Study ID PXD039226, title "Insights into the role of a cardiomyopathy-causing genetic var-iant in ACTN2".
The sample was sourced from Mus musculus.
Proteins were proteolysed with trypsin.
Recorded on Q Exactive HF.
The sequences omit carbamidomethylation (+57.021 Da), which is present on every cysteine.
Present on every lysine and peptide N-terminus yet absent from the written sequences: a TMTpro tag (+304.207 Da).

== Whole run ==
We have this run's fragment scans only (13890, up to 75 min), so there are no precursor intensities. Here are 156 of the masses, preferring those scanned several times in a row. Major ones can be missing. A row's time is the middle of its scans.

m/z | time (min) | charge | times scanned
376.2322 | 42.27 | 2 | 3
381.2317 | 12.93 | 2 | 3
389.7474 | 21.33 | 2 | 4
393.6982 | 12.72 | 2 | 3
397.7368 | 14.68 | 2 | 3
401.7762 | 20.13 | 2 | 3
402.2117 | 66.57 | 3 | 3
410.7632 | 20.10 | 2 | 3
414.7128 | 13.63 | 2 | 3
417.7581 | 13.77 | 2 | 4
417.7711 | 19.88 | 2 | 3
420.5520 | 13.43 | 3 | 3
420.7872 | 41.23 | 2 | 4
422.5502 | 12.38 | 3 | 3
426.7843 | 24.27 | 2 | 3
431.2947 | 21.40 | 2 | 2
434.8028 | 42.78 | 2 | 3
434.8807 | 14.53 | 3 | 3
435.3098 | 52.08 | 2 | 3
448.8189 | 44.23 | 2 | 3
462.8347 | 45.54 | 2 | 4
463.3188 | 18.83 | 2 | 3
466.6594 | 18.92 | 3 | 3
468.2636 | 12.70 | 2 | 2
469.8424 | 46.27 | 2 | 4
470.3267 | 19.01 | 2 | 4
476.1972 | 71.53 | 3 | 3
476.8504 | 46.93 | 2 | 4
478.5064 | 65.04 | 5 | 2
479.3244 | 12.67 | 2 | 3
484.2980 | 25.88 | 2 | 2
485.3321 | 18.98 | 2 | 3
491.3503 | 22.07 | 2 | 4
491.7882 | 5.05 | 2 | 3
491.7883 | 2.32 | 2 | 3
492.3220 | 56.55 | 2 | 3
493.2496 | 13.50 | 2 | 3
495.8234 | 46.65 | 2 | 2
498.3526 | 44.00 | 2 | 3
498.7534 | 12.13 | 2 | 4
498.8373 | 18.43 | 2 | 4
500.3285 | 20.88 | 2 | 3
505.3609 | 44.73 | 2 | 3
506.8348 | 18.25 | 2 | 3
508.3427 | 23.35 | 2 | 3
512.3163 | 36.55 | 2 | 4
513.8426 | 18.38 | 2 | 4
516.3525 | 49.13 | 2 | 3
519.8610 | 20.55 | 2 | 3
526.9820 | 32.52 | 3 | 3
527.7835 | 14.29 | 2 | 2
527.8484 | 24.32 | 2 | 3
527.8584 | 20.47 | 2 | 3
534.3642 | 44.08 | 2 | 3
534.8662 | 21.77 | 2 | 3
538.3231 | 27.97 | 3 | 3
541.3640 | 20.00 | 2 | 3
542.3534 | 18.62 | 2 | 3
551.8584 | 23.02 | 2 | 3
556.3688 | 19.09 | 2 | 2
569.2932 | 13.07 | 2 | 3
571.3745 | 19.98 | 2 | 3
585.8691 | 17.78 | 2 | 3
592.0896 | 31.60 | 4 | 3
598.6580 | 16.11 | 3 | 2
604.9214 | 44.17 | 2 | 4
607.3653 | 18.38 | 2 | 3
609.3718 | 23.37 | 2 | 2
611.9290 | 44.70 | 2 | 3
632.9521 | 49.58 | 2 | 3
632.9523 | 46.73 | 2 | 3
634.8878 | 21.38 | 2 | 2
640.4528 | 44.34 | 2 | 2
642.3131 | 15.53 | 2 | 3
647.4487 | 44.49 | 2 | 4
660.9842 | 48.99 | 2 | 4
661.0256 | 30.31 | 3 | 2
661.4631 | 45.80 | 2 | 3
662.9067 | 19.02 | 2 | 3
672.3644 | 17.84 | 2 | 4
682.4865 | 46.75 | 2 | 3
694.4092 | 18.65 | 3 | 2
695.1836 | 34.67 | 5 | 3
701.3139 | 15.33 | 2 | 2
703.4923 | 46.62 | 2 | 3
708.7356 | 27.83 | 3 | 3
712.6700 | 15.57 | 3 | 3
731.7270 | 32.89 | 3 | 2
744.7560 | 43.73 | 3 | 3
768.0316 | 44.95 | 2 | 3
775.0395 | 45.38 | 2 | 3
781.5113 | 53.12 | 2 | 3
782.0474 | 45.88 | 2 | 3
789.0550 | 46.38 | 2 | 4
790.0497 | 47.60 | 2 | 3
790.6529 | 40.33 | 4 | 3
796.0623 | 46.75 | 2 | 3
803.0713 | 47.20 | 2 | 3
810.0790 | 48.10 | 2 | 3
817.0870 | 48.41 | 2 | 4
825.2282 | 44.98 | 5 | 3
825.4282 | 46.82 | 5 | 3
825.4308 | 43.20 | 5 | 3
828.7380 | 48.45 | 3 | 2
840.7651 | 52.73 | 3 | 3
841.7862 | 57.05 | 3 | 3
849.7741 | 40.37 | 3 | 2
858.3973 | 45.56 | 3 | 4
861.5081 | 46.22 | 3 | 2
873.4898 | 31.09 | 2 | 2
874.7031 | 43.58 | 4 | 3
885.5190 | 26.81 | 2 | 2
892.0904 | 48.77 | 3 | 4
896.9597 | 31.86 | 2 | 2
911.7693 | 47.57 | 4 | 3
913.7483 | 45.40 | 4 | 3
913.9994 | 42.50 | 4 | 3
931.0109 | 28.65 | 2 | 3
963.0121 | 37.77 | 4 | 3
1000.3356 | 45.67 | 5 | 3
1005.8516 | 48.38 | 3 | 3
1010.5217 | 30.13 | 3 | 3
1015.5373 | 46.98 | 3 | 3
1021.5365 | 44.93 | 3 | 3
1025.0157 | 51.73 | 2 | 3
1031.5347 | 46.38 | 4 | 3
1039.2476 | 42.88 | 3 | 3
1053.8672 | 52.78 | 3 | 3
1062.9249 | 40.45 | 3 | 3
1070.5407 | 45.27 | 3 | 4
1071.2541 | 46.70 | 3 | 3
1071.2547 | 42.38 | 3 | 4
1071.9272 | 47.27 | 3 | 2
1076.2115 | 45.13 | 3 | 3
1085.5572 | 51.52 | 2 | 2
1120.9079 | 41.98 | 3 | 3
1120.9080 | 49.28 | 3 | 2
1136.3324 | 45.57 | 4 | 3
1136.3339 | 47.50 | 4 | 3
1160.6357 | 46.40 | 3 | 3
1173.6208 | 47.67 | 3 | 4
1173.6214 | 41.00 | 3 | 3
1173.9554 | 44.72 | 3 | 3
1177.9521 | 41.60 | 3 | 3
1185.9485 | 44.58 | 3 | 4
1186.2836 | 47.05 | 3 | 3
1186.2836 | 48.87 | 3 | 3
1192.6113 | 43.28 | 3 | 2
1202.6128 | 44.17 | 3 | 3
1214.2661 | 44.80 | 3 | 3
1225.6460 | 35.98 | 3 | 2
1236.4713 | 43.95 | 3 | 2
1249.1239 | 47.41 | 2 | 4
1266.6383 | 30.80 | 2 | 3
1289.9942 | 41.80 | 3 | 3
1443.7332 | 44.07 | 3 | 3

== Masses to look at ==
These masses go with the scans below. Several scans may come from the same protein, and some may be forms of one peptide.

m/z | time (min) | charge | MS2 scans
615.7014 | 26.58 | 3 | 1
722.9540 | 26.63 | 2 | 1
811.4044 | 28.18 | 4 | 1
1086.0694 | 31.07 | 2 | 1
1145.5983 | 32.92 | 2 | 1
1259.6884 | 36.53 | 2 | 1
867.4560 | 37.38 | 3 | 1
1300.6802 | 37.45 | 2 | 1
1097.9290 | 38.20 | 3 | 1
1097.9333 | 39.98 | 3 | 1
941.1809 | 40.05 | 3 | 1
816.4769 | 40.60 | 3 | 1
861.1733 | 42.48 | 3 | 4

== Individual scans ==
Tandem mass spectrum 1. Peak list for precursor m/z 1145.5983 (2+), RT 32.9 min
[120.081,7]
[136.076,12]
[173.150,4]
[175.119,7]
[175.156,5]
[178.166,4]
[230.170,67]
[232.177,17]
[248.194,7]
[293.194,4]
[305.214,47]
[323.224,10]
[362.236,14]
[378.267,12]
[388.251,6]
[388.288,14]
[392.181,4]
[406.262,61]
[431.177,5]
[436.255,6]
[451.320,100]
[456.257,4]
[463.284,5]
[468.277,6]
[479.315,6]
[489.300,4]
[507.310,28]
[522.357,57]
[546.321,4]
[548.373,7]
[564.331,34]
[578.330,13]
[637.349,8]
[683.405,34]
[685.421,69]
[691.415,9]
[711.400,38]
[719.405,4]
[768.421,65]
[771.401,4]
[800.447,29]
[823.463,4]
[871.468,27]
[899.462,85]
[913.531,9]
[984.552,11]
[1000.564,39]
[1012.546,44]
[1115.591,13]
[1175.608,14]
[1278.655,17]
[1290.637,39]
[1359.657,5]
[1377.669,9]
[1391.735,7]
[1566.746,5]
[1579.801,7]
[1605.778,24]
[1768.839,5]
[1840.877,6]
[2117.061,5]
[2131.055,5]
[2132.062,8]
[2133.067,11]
Annotation:
| m/z | ion |
|---|---|
| 451.320 | y1 |
| 899.462 | b6 |
| 685.421 | y3 |
| 768.421 | b5 |
| 406.262 | b1 |
| 522.357 | y2 |
| 305.214 | cleaved tag |
| 1012.546 | b7 |
| 1290.637 | b9 |
| 1000.564 | y6 |
| 711.400 | b4 |
| 683.405 | a4 |
| 564.331 | b3 |
| 800.447 | y4 |
| 507.310 | b2 |
| 871.468 | a6 |
| 1605.778 | b12 |
| 1278.655 | y8 |
| 1175.608 | b8 |
| 1115.591 | y7 |
| 136.076 | immonium Y |
| 378.267 | a1 |
| 984.552 | a7 |
| 913.531 | y5 |
| 1377.669 | b10 |
| 120.081 | immonium F |
| 1579.801 | y11 |
| 1391.735 | y9 |
| 479.315 | a2 |
| 431.177 | internal DSLD |
| 1359.657 | b10-H2O |
| 1768.839 | b13 |
| 546.321 | b3-H2O |
| 489.300 | b2-H2O |
| 392.181 | internal IYD |
Candidate: TTGFGMIYDSLDYAK
ID confidence: very strong, 99%
Source protein: Small ribosomal subunit protein eS24 (Rps24, P62849)

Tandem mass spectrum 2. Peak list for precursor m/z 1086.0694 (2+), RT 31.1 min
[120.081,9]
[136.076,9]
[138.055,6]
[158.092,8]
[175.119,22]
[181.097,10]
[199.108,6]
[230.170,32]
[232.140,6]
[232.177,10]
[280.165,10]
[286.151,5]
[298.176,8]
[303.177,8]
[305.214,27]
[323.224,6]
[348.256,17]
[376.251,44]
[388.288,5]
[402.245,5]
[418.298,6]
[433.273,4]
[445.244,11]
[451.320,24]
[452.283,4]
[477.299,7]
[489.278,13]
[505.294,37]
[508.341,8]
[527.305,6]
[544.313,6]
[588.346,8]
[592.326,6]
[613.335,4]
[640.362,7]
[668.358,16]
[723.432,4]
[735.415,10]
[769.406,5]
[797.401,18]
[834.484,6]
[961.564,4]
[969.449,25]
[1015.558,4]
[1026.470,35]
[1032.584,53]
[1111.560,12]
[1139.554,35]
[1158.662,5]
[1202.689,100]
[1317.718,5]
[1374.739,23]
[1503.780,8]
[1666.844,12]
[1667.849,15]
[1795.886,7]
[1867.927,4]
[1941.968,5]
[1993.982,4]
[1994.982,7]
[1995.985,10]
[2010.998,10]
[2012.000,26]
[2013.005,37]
Annotation:
| m/z | ion |
|---|---|
| 1202.689 | y12 |
| 1032.584 | y10 |
| 376.251 | b1 |
| 505.294 | b2 |
| 1139.554 | b8 |
| 1026.470 | b7 |
| 305.214 | cleaved tag |
| 969.449 | b6 |
| 1374.739 | y14 |
| 175.119 | y1 |
| 797.401 | b4 |
| 348.256 | a1 |
| 668.358 | b3 |
| 1667.849 | y16 isotope |
| 489.278 | y5 |
| 1666.844 | y16 |
| 1111.560 | a8 |
| 445.244 | internal PTVF |
| 280.165 | internal PTV-H2O |
| 735.415 | y7 |
| 181.097 | internal PT-H2O |
| 120.081 | immonium F |
| 136.076 | immonium Y |
| 303.177 | y3 |
| 1503.780 | y15 |
| 588.346 | y6 |
| 158.092 | y1-NH3 |
| 298.176 | internal PTV |
| 477.299 | a2 |
| 1795.886 | y17 |
| 640.362 | a3 |
| 544.313 | internal PTVFV |
| 232.140 | y2 |
| 834.484 | y8 |
| 199.108 | internal PT |
| 769.406 | a4 |
| 1317.718 | y13 |
| 286.151 | y3-NH3 |
| 402.245 | y4 |
| 1015.558 | y10-NH3 |
Candidate: AEYEGDGIPTVFVSVAGR
ID confidence: very strong, 99%
Source protein: Bifunctional phosphoribosylaminoimidazole carboxylase/phosphoribosylaminoimidazole succinocarboxamide synthetase (Paics, Q9DCL9)

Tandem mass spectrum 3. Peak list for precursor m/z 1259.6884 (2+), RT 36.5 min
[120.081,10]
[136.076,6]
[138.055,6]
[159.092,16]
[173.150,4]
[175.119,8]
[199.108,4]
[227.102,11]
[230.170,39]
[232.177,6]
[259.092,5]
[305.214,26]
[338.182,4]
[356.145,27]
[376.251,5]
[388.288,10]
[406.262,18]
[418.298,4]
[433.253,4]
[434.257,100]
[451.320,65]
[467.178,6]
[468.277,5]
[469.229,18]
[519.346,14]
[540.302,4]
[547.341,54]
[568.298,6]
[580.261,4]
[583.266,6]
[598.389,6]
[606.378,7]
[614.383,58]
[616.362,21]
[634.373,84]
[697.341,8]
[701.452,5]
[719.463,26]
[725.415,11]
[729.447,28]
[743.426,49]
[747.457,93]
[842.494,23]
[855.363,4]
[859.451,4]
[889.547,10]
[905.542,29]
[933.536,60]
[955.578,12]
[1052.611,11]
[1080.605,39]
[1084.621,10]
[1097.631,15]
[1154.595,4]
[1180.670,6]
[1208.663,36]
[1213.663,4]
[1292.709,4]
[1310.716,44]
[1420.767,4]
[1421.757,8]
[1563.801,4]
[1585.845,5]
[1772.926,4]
Annotation:
| m/z | ion |
|---|---|
| 434.257 | b1 |
| 747.457 | b4 |
| 634.373 | b3 |
| 451.320 | y1 |
| 933.536 | b5 |
| 614.383 | y2 |
| 547.341 | b2 |
| 743.426 | y3 |
| 1310.716 | y8 |
| 1080.605 | b6 |
| 1208.663 | b7 |
| 905.542 | a5 |
| 729.447 | b4-H2O |
| 356.145 | internal PEE |
| 719.463 | a4 |
| 305.214 | cleaved tag |
| 842.494 | y4 |
| 616.362 | b3-H2O |
| 469.229 | internal PEEL |
| 406.262 | a1 |
| 159.092 | immonium W |
| 519.346 | a2 |
| 955.578 | y5 |
| 1052.611 | a6 |
| 227.102 | internal PE |
| 725.415 | y3-H2O |
| 120.081 | immonium F |
| 1084.621 | y6 |
| 1421.757 | y9-NH3 |
| 697.341 | internal PEELVE |
| 606.378 | a3 |
| 568.298 | internal PEELV |
| 1180.670 | a7 |
| 136.076 | immonium Y |
| 1585.845 | y10 |
| 259.092 | internal EE |
| 1292.709 | y8-H2O |
| 199.108 | internal PE-CO |
| 1563.801 | b10 |
| 1420.767 | y9-H2O |
| 1213.663 | y7 |
Candidate: EISLWFQPEELVEYK
ID confidence: very strong, 99%
Source protein: Nucleoside diphosphate kinase A (Nme1, P15532)

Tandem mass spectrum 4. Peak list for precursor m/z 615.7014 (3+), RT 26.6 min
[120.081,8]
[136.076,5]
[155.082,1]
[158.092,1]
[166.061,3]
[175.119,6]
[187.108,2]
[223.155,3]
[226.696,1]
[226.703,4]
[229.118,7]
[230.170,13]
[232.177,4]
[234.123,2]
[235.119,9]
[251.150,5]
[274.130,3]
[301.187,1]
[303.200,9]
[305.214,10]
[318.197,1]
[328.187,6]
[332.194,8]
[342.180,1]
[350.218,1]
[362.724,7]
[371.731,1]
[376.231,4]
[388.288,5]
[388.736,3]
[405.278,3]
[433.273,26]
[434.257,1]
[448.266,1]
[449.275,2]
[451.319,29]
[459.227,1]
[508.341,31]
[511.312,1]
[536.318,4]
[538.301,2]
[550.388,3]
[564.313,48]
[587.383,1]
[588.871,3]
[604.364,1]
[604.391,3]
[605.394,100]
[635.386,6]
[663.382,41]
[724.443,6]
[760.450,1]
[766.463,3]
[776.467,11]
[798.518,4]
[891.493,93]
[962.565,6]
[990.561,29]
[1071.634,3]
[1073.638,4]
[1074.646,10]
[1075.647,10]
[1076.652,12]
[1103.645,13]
Annotation:
| m/z | ion |
|---|---|
| 605.394 | y3 |
| 891.493 | b5 |
| 564.313 | b2 |
| 663.382 | b3 |
| 508.341 | y2 |
| 451.319 | y1 |
| 990.561 | b6 |
| 433.273 | b1 |
| 1103.645 | b7 |
| 1076.652 | a7 isotope |
| 776.467 | b4 |
| 1075.647 | a7 |
| 305.214 | cleaved tag |
| 235.119 | internal HP |
| 303.200 | y3++ |
| 229.118 | internal ID |
| 724.443 | y4-H2O |
| 328.187 | internal VID |
| 635.386 | a3 |
| 962.565 | a6 |
| 251.150 | internal LH |
| 536.318 | a2 |
| 223.155 | internal LH-CO |
| 405.278 | a1 |
| 350.218 | internal VLH |
| 459.227 | internal MVID |
| 155.082 | internal PG |
| 587.383 | y3-H2O |
| 371.731 | y4++ |
Candidate: QMVIDVLHPGK
ID confidence: very strong, 99%
Source protein: Small ribosomal subunit protein eS24 (Rps24, P62849)

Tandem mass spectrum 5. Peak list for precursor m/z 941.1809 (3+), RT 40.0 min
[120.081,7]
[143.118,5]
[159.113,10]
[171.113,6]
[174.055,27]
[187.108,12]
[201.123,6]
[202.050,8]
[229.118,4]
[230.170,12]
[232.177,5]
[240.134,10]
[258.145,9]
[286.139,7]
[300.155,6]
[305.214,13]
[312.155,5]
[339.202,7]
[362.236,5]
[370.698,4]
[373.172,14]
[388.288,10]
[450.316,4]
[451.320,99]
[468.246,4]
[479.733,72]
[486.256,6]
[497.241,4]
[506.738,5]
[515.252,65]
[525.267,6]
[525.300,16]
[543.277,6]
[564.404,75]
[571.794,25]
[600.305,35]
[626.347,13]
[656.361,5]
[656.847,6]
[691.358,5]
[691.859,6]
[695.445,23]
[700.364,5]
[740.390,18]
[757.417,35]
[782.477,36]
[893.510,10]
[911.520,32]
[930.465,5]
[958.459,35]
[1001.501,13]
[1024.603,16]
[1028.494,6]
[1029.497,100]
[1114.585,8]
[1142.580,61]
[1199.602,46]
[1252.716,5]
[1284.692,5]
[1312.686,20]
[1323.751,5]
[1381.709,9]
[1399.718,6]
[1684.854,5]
Annotation:
| m/z | ion |
|---|---|
| 1029.497 | b6 |
| 451.320 | y1 |
| 564.404 | y2 |
| 1142.580 | b7 |
| 1199.602 | b8 |
| 782.477 | y4 |
| 958.459 | b5 |
| 911.520 | y5 |
| 695.445 | y3 |
| 1312.686 | b9 |
| 740.390 | b4 |
| 525.300 | b2 |
| 1024.603 | y6 |
| 373.172 | internal SVAD |
| 1001.501 | a6 |
| 305.214 | cleaved tag |
| 626.347 | b3 |
| 187.108 | internal SV |
| 893.510 | y5-H2O |
| 240.134 | internal GLS-H2O |
| 159.113 | internal SV-CO |
| 258.145 | internal GLS |
| 1381.709 | b10-H2O |
| 1114.585 | a7 |
| 286.139 | internal VAD |
| 171.113 | internal IG |
| 300.155 | internal ADL |
| 1399.718 | b10 |
| 201.123 | internal LS |
| 1252.716 | y8 |
| 362.236 | b1 |
| 1323.751 | y9 |
| 930.465 | a5 |
| 143.118 | internal IG-CO |
| 1684.854 | b13 |
| 1284.692 | a9 |
| 229.118 | internal DL |
Candidate: GYTNW[Dioxidation]AIGLSVADLIESMLK
ID confidence: strong, 90%
Source protein: L-lactate dehydrogenase B chain (Ldhb, P16125)

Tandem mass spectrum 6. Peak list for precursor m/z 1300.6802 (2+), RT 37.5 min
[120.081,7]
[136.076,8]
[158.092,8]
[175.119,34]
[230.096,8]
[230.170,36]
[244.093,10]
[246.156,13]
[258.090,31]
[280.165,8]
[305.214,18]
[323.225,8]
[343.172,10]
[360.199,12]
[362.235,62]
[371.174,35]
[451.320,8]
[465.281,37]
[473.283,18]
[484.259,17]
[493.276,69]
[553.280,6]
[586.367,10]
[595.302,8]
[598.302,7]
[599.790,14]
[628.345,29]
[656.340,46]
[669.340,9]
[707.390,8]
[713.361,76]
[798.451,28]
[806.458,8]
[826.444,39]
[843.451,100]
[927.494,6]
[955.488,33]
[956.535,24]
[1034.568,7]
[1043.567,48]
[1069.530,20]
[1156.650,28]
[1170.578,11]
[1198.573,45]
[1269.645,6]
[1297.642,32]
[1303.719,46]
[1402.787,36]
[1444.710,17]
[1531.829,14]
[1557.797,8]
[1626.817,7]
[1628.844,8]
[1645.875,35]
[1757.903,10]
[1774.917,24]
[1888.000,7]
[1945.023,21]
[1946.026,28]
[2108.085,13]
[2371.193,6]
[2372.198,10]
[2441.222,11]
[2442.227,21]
Annotation:
| m/z | ion |
|---|---|
| 843.451 | y7 |
| 713.361 | b4 |
| 493.276 | b2 |
| 362.235 | b1 |
| 1043.567 | y9 |
| 1303.719 | y11 |
| 656.340 | b3 |
| 1198.573 | b8 |
| 826.444 | b5 |
| 465.281 | a2 |
| 1402.787 | y12 |
| 371.174 | internal LPC |
| 1645.875 | y14 |
| 175.119 | y1 |
| 955.488 | b6 |
| 1297.642 | b9 |
| 258.090 | internal PC |
| 628.345 | a3 |
| 1946.026 | y17 isotope |
| 1156.650 | y10 |
| 798.451 | a5 |
| 956.535 | y8 |
| 1774.917 | y15 |
| 1945.023 | y17 |
| 1069.530 | b7 |
| 473.283 | y4 |
| 305.214 | cleaved tag |
| 484.259 | internal LPCI |
| 1444.710 | b10 |
| 1531.829 | y13 |
| 2108.085 | y18 |
| 246.156 | y2 |
| 360.199 | y3 |
| 1170.578 | a8 |
| 244.093 | internal EN |
| 586.367 | y5 |
| 1757.903 | b13 |
| 343.172 | y3-NH3 |
| 669.340 | internal PCILNA |
| 158.092 | y1-NH3 |
| 1557.797 | b11 |
| 1628.844 | y14-NH3 |
| 136.076 | immonium Y |
| 230.096 | internal PC-CO |
| 1626.817 | b12-H2O |
| 598.302 | internal PCILN |
| 1888.000 | y16 |
| 120.081 | immonium F |
| 1269.645 | a9 |
| 927.494 | a6 |
Candidate: GMYGIENEVFLSLPCILNAR
ID confidence: very strong, 99%
Source protein: L-lactate dehydrogenase B chain (Ldhb, P16125)

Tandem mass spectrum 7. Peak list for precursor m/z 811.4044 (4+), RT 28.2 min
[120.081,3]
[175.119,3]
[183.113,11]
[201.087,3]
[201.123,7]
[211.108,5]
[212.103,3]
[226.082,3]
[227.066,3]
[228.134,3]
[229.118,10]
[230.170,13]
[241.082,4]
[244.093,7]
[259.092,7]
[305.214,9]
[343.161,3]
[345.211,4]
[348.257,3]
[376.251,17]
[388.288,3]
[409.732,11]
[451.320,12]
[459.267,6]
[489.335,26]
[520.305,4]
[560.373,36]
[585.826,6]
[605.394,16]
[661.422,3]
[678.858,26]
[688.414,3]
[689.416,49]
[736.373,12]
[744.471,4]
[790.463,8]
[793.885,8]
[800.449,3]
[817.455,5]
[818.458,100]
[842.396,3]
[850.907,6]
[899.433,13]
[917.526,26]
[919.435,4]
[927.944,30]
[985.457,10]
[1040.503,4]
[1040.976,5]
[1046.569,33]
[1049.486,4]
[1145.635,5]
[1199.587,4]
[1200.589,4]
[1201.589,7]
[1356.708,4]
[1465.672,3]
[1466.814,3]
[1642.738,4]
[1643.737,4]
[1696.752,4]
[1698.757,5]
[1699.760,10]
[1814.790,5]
Annotation:
| m/z | ion |
|---|---|
| 818.458 | b5 |
| 689.416 | b4 |
| 560.373 | b3 |
| 1046.569 | b7 |
| 927.944 | y14++ |
| 489.335 | b2 |
| 917.526 | b6 |
| 678.858 | y9++ |
| 376.251 | b1 |
| 605.394 | y3 |
| 899.433 | y13++ |
| 736.373 | y10++ |
| 451.320 | y1 |
| 985.457 | y15++ |
| 229.118 | internal EV |
| 305.214 | cleaved tag |
| 793.885 | y11++ |
| 790.463 | a5 |
| 259.092 | internal EE |
| 244.093 | internal QD |
| 201.123 | internal EV-CO |
| 850.907 | y12++ |
| 585.826 | y7++ |
| 1145.635 | b8 |
| 211.108 | internal EV-H2O |
| 1040.976 | y16-NH3++ |
| 241.082 | internal EE-H2O |
| 520.305 | y6++ |
| 1049.486 | y16++ |
| 1356.708 | y9 |
| 919.435 | y14-NH3++ |
| 744.471 | y4-NH3 |
| 212.103 | internal PN |
| 661.422 | a4 |
| 228.134 | internal VQ |
| 120.081 | immonium F |
| 201.087 | internal AE |
| 348.257 | a1 |
| 343.161 | internal VQD |
| 842.396 | y12-NH3++ |
| 800.449 | b5-H2O |
Candidate: ALAEEVEVQDGPNDDGEMFMRPGK
ID confidence: very strong, 99%
Source protein: Cytochrome c1, heme protein, mitochondrial (Cyc1, Q9D0M3)

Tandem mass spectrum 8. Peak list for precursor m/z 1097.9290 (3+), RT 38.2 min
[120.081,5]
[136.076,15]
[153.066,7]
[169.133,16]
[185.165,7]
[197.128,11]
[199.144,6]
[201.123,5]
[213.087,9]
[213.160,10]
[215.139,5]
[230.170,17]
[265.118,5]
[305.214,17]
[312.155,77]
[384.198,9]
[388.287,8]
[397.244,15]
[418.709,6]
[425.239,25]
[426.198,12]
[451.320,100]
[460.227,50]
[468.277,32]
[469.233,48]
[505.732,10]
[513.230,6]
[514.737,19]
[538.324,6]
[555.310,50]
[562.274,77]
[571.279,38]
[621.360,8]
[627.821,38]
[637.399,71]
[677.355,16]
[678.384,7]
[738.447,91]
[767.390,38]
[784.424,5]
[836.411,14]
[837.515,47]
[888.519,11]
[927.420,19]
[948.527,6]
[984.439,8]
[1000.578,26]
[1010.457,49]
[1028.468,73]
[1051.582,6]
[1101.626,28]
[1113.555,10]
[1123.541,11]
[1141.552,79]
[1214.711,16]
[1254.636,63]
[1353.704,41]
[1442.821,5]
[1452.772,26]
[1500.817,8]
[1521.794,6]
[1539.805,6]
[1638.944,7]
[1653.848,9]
Annotation:
| m/z | ion |
|---|---|
| 451.320 | y1 |
| 738.447 | y3 |
| 1141.552 | b7 |
| 312.155 | internal PVD |
| 1028.468 | b6 |
| 637.399 | y2 |
| 1254.636 | b8 |
| 555.310 | b2 |
| 1010.457 | b6-H2O |
| 837.515 | y4 |
| 1353.704 | b9 |
| 767.390 | b4 |
| 468.277 | b1 |
| 1101.626 | y6 |
| 1000.578 | y5 |
| 1452.772 | b10 |
| 425.239 | internal PVDI |
| 927.420 | b5 |
| 305.214 | cleaved tag |
| 169.133 | internal PV-CO |
| 1214.711 | y7 |
| 136.076 | immonium Y |
| 426.198 | internal NPVD |
| 197.128 | internal PV |
| 1123.541 | b7-H2O |
| 1113.555 | a7 |
| 213.160 | internal IV |
| 213.087 | internal PD |
| 1653.848 | b12 |
| 1638.944 | y11 |
| 185.165 | internal IV-CO |
| 538.324 | internal PVDIL |
| 1539.805 | b11 |
| 1521.794 | b11-H2O |
| 199.144 | internal VV |
| 201.123 | internal VT |
| 265.118 | internal TY |
| 215.139 | internal TI |
| 1442.821 | y9 |
Candidate: YSPDCTIIVVSNPVDILTYVTWK
ID confidence: very strong, 99%
Source protein: L-lactate dehydrogenase B chain (Ldhb, P16125)
Likely also present: LMEPIYLVEIQCPEQVVGGIYGVLNR (3+, m/z 1098.59): b3 678.384, b5 888.519, y9 948.527, b6 1051.582, y14 1500.817

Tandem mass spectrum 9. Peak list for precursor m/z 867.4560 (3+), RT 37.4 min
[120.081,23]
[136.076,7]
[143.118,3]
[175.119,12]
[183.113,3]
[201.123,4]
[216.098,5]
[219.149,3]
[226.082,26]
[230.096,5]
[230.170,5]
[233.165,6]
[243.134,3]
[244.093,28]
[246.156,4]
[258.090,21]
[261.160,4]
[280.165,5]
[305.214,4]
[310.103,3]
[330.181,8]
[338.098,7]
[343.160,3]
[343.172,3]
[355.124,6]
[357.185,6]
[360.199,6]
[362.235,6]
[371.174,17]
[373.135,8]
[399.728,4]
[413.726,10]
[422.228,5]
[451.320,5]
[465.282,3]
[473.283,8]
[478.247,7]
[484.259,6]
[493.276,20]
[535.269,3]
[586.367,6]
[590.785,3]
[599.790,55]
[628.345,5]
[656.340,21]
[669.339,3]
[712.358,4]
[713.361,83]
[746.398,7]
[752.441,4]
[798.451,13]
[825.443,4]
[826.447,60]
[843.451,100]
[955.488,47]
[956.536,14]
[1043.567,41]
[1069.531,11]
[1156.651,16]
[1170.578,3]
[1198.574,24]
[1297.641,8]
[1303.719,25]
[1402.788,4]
The same neutral mass as scan 6, at another charge and at about the same time. Recurring here: that scan's y4, y5, y7, y8, y9, y10, y11 and y12.
Annotation:
| m/z | ion |
|---|---|
| 843.451 | y7 |
| 713.361 | b4 |
| 826.447 | b5 |
| 955.488 | b6 |
| 1043.567 | y9 |
| 244.093 | internal EN |
| 226.082 | internal EN-H2O |
| 1303.719 | y11 |
| 1198.574 | b8 |
| 120.081 | immonium F |
| 656.340 | b3 |
| 258.090 | internal PC |
| 493.276 | b2 |
| 371.174 | internal LPC |
| 1156.651 | y10 |
| 956.536 | y8 |
| 798.451 | a5 |
| 175.119 | y1 |
| 1069.531 | b7 |
| 1297.641 | b9 |
| 373.135 | internal ENE |
| 473.283 | y4 |
| 136.076 | immonium Y |
| 746.398 | y6 |
| 355.124 | internal ENE-H2O |
| 362.235 | b1 |
| 586.367 | y5 |
| 484.259 | internal LPCI |
| 360.199 | y3 |
| 233.165 | internal FL-CO |
| 422.228 | y7++ |
| 230.096 | internal PC-CO |
| 216.098 | internal EN-CO |
| 628.345 | a3 |
| 1402.788 | y12 |
| 201.123 | internal LS |
| 305.214 | cleaved tag |
| 246.156 | y2 |
| 261.160 | internal FL |
| 1170.578 | a8 |
| 465.282 | a2 |
| 669.339 | internal PCILNA |
| 243.134 | internal IE |
| 343.172 | y3-NH3 |
| 343.160 | internal NEV |
| 183.113 | internal LS-H2O |
Candidate: GMYGIENEVFLSLPCILNAR
ID confidence: very strong, 99%
Source protein: L-lactate dehydrogenase B chain (Ldhb, P16125)

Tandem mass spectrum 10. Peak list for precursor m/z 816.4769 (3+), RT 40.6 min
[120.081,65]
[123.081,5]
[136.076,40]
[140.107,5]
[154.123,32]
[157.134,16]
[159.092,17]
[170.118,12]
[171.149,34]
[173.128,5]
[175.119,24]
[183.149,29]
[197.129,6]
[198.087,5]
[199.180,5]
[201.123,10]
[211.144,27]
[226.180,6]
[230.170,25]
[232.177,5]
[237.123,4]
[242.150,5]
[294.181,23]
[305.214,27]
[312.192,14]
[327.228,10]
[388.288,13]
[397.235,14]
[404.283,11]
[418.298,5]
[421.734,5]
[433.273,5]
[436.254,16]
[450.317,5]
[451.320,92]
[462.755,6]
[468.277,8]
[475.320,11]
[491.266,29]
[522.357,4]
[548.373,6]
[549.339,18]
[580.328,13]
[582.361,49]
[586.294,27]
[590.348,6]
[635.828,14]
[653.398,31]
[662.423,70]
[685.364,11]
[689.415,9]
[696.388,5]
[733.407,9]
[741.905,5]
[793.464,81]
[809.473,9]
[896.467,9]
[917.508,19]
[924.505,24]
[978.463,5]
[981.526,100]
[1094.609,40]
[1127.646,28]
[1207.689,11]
Annotation:
| m/z | ion |
|---|---|
| 981.526 | b6 |
| 451.320 | y1 |
| 793.464 | b4 |
| 662.423 | b3 |
| 582.361 | y2 |
| 136.076 | immonium Y |
| 1094.609 | b7 |
| 653.398 | y3 |
| 183.149 | internal LP-CO |
| 1127.646 | y7 |
| 211.144 | internal LP |
| 305.214 | cleaved tag |
| 924.505 | b5 |
| 294.181 | internal PLT-H2O |
| 917.508 | y5 |
| 549.339 | b2 |
| 436.254 | b1 |
| 312.192 | internal PLT |
| 1207.689 | b8 |
Candidate: MLLMMGLLLPLTYAMK
ID confidence: very strong, 99%
Source protein: Cytochrome c1, heme protein, mitochondrial (Cyc1, Q9D0M3)

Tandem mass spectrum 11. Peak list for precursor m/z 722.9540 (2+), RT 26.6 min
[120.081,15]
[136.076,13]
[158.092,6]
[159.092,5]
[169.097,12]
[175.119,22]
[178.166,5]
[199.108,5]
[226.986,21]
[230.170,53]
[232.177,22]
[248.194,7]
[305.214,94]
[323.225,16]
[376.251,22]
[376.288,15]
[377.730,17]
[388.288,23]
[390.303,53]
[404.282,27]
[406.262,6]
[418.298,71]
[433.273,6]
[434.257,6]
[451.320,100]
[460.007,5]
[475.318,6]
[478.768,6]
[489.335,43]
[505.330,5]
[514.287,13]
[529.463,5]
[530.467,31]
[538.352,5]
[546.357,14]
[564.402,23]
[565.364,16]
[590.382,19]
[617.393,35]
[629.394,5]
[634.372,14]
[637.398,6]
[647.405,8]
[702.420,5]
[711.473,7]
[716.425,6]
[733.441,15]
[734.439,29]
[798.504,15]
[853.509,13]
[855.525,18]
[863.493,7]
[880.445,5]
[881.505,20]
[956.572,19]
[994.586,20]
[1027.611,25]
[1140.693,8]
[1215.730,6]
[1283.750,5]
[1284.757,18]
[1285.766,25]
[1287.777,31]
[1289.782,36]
Annotation:
| m/z | ion |
|---|---|
| 451.320 | y1 |
| 305.214 | cleaved tag |
| 418.298 | b1 |
| 390.303 | a1 |
| 489.335 | b2 |
| 734.439 | b5 |
| 1027.611 | y7 |
| 564.402 | y2 |
| 994.586 | b7 |
| 881.505 | b6 |
| 590.382 | b3 |
| 956.572 | y6 |
| 855.525 | y5 |
| 798.504 | y4 |
| 120.081 | immonium F |
| 853.509 | a6 |
| 647.405 | b4 |
| 711.473 | y3 |
| 863.493 | b6-H2O |
| 716.425 | b5-H2O |
| 629.394 | b4-H2O |
Candidate: IATGSFLK
ID confidence: very strong, 99%
Source protein: Bifunctional phosphoribosylaminoimidazole carboxylase/phosphoribosylaminoimidazole succinocarboxamide synthetase (Paics, Q9DCL9)

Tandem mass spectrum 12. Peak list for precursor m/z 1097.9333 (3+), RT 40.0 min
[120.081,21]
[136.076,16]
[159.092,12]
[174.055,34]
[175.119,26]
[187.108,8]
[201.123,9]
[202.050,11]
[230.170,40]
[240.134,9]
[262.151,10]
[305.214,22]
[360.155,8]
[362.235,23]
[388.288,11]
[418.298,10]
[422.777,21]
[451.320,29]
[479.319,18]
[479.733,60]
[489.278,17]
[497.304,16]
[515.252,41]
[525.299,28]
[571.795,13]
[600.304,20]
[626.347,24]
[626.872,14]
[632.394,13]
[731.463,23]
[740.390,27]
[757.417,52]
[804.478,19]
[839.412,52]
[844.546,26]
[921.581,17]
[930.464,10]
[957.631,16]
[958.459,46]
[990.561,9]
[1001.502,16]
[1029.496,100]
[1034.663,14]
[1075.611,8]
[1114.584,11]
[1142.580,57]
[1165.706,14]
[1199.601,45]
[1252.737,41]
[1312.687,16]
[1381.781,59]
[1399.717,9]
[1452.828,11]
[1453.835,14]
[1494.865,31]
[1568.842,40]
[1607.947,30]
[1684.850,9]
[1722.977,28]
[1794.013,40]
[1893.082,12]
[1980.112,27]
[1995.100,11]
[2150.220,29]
Compared with scan 5, the neutral mass is about 470.26 Da heavier. Shared peaks include scan 5's b4, b5, b6, b7, b8, b9, b10 and b13. Shifted by that mass: scan 5's y1 to 921.581 (y5 here), y2 to 1034.663 (y6 here), y3 to 1165.706 (y7 here), y4 to 1252.737 (y8 here), y5 to 1381.781 (y9 here).
Annotation:
| m/z | ion |
|---|---|
| 1029.496 | b6 |
| 1381.781 | y9 |
| 1142.580 | b7 |
| 958.459 | b5 |
| 1199.601 | b8 |
| 1252.737 | y8 |
| 1794.013 | y13 |
| 1494.865 | y10 |
| 1607.947 | y11 |
| 2150.220 | y17 |
| 525.299 | b2 |
| 1722.977 | y12 |
| 1980.112 | y15 |
| 740.390 | b4 |
| 175.119 | y1 |
| 626.347 | b3 |
| 362.235 | b1 |
| 305.214 | cleaved tag |
| 804.478 | y11++ |
| 921.581 | y5 |
| 489.278 | y4 |
| 1001.502 | a6 |
| 136.076 | immonium Y |
| 1312.687 | b9 |
| 497.304 | a2 |
| 1034.663 | y6 |
| 626.872 | y8++ |
| 1165.706 | y7 |
| 1893.082 | y14 |
| 159.092 | immonium W |
| 1114.584 | a7 |
| 930.464 | a5 |
| 262.151 | y2 |
| 1399.717 | b10 |
| 1684.850 | b13 |
| 990.561 | y15++ |
| 201.123 | internal LS |
| 1075.611 | y17++ |
| 187.108 | internal SV |
Candidate: GYTNW[Dioxidation]AIGLSVADLIESMLKNLSR
ID confidence: strong, 90%
Source protein: L-lactate dehydrogenase B chain (Ldhb, P16125)

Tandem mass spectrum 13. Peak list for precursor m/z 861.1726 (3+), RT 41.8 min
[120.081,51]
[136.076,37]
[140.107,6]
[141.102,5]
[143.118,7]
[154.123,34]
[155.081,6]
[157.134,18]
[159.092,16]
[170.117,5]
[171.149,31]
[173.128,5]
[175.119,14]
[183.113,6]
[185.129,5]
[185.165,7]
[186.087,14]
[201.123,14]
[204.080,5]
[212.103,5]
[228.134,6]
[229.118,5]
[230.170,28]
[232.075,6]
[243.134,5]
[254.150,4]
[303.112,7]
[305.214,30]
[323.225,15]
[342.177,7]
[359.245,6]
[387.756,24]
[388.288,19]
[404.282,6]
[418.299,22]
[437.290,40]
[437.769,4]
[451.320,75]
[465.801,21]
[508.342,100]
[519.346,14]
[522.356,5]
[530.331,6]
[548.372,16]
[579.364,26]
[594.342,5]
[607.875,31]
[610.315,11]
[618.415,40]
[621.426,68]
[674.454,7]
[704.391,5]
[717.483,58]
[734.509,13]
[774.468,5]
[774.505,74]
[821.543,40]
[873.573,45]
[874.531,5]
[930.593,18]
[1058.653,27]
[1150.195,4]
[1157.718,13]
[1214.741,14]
Annotation:
| m/z | ion |
|---|---|
| 508.342 | y2 |
| 451.320 | y1 |
| 774.505 | b5 |
| 621.426 | y3 |
| 717.483 | b4 |
| 873.573 | b6 |
| 821.543 | y5 |
| 618.415 | b3 |
| 305.214 | cleaved tag |
| 1058.653 | b8 |
| 418.299 | b1 |
| 157.134 | internal AI-CO |
| 930.593 | b7 |
| 1214.741 | b10 |
| 186.087 | internal GQ |
| 201.123 | internal TV |
| 519.346 | b2 |
| 1157.718 | b9 |
| 734.509 | y4 |
| 342.177 | internal GVGQ |
| 303.112 | internal ACA |
| 183.113 | internal TV-H2O |
| 228.134 | internal QV |
| 359.245 | y4-NH3++ |
| 232.075 | internal AC |
| 204.080 | internal AC-CO |
| 173.128 | internal TV-CO |
| 704.391 | y11-NH3++ |
| 185.129 | internal AI |
Candidate: ITVVGVGQVGMACAISILGK
ID confidence: very strong, 99%
Source protein: L-lactate dehydrogenase B chain (Ldhb, P16125)

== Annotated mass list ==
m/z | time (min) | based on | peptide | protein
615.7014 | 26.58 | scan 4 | QMVIDVLHPGK | Rps24
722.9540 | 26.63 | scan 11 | IATGSFLK | Paics
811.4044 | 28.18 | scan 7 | ALAEEVEVQDGPNDDGEMFMRPGK | Cyc1
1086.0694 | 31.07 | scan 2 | AEYEGDGIPTVFVSVAGR | Paics
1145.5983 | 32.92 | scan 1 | TTGFGMIYDSLDYAK | Rps24
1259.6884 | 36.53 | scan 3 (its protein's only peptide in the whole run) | EISLWFQPEELVEYK | Nme1 (rests on one peptide)
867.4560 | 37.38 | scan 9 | GMYGIENEVFLSLPCILNAR | Ldhb
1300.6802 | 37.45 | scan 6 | GMYGIENEVFLSLPCILNAR | Ldhb
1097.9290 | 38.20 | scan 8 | YSPDCTIIVVSNPVDILTYVTWK | Ldhb
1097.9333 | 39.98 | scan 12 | GYTNW[Dioxidation]AIGLSVADLIESMLKNLSR | Ldhb
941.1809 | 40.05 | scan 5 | GYTNW[Dioxidation]AIGLSVADLIESMLK | Ldhb
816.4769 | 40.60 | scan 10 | MLLMMGLLLPLTYAMK | Cyc1
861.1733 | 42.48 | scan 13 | ITVVGVGQVGMACAISILGK | Ldhb

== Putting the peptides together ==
- Scans 1 and 4: 2 peptides of Small ribosomal subunit protein eS24 (Rps24, P62849). These scans cover residues 22-32 and 69-83 of its 133 residues.
- Scans 2 and 11: 2 peptides of Bifunctional phosphoribosylaminoimidazole carboxylase/phosphoribosylaminoimidazole succinocarboxamide synthetase (Paics, Q9DCL9). These scans cover residues 103-110 and 314-331 of its 425 residues.
- Scans 5, 6, 8, 9, 12 and 13: 5 peptides of L-lactate dehydrogenase B chain (Ldhb, P16125). These scans cover residues 24-43, 128-150, 247-270 and 280-299 of its 334 residues.
- Scans 7 and 10: 2 peptides of Cytochrome c1, heme protein, mitochondrial (Cyc1, Q9D0M3). These scans cover residues 147-170 and 292-307 of its 325 residues.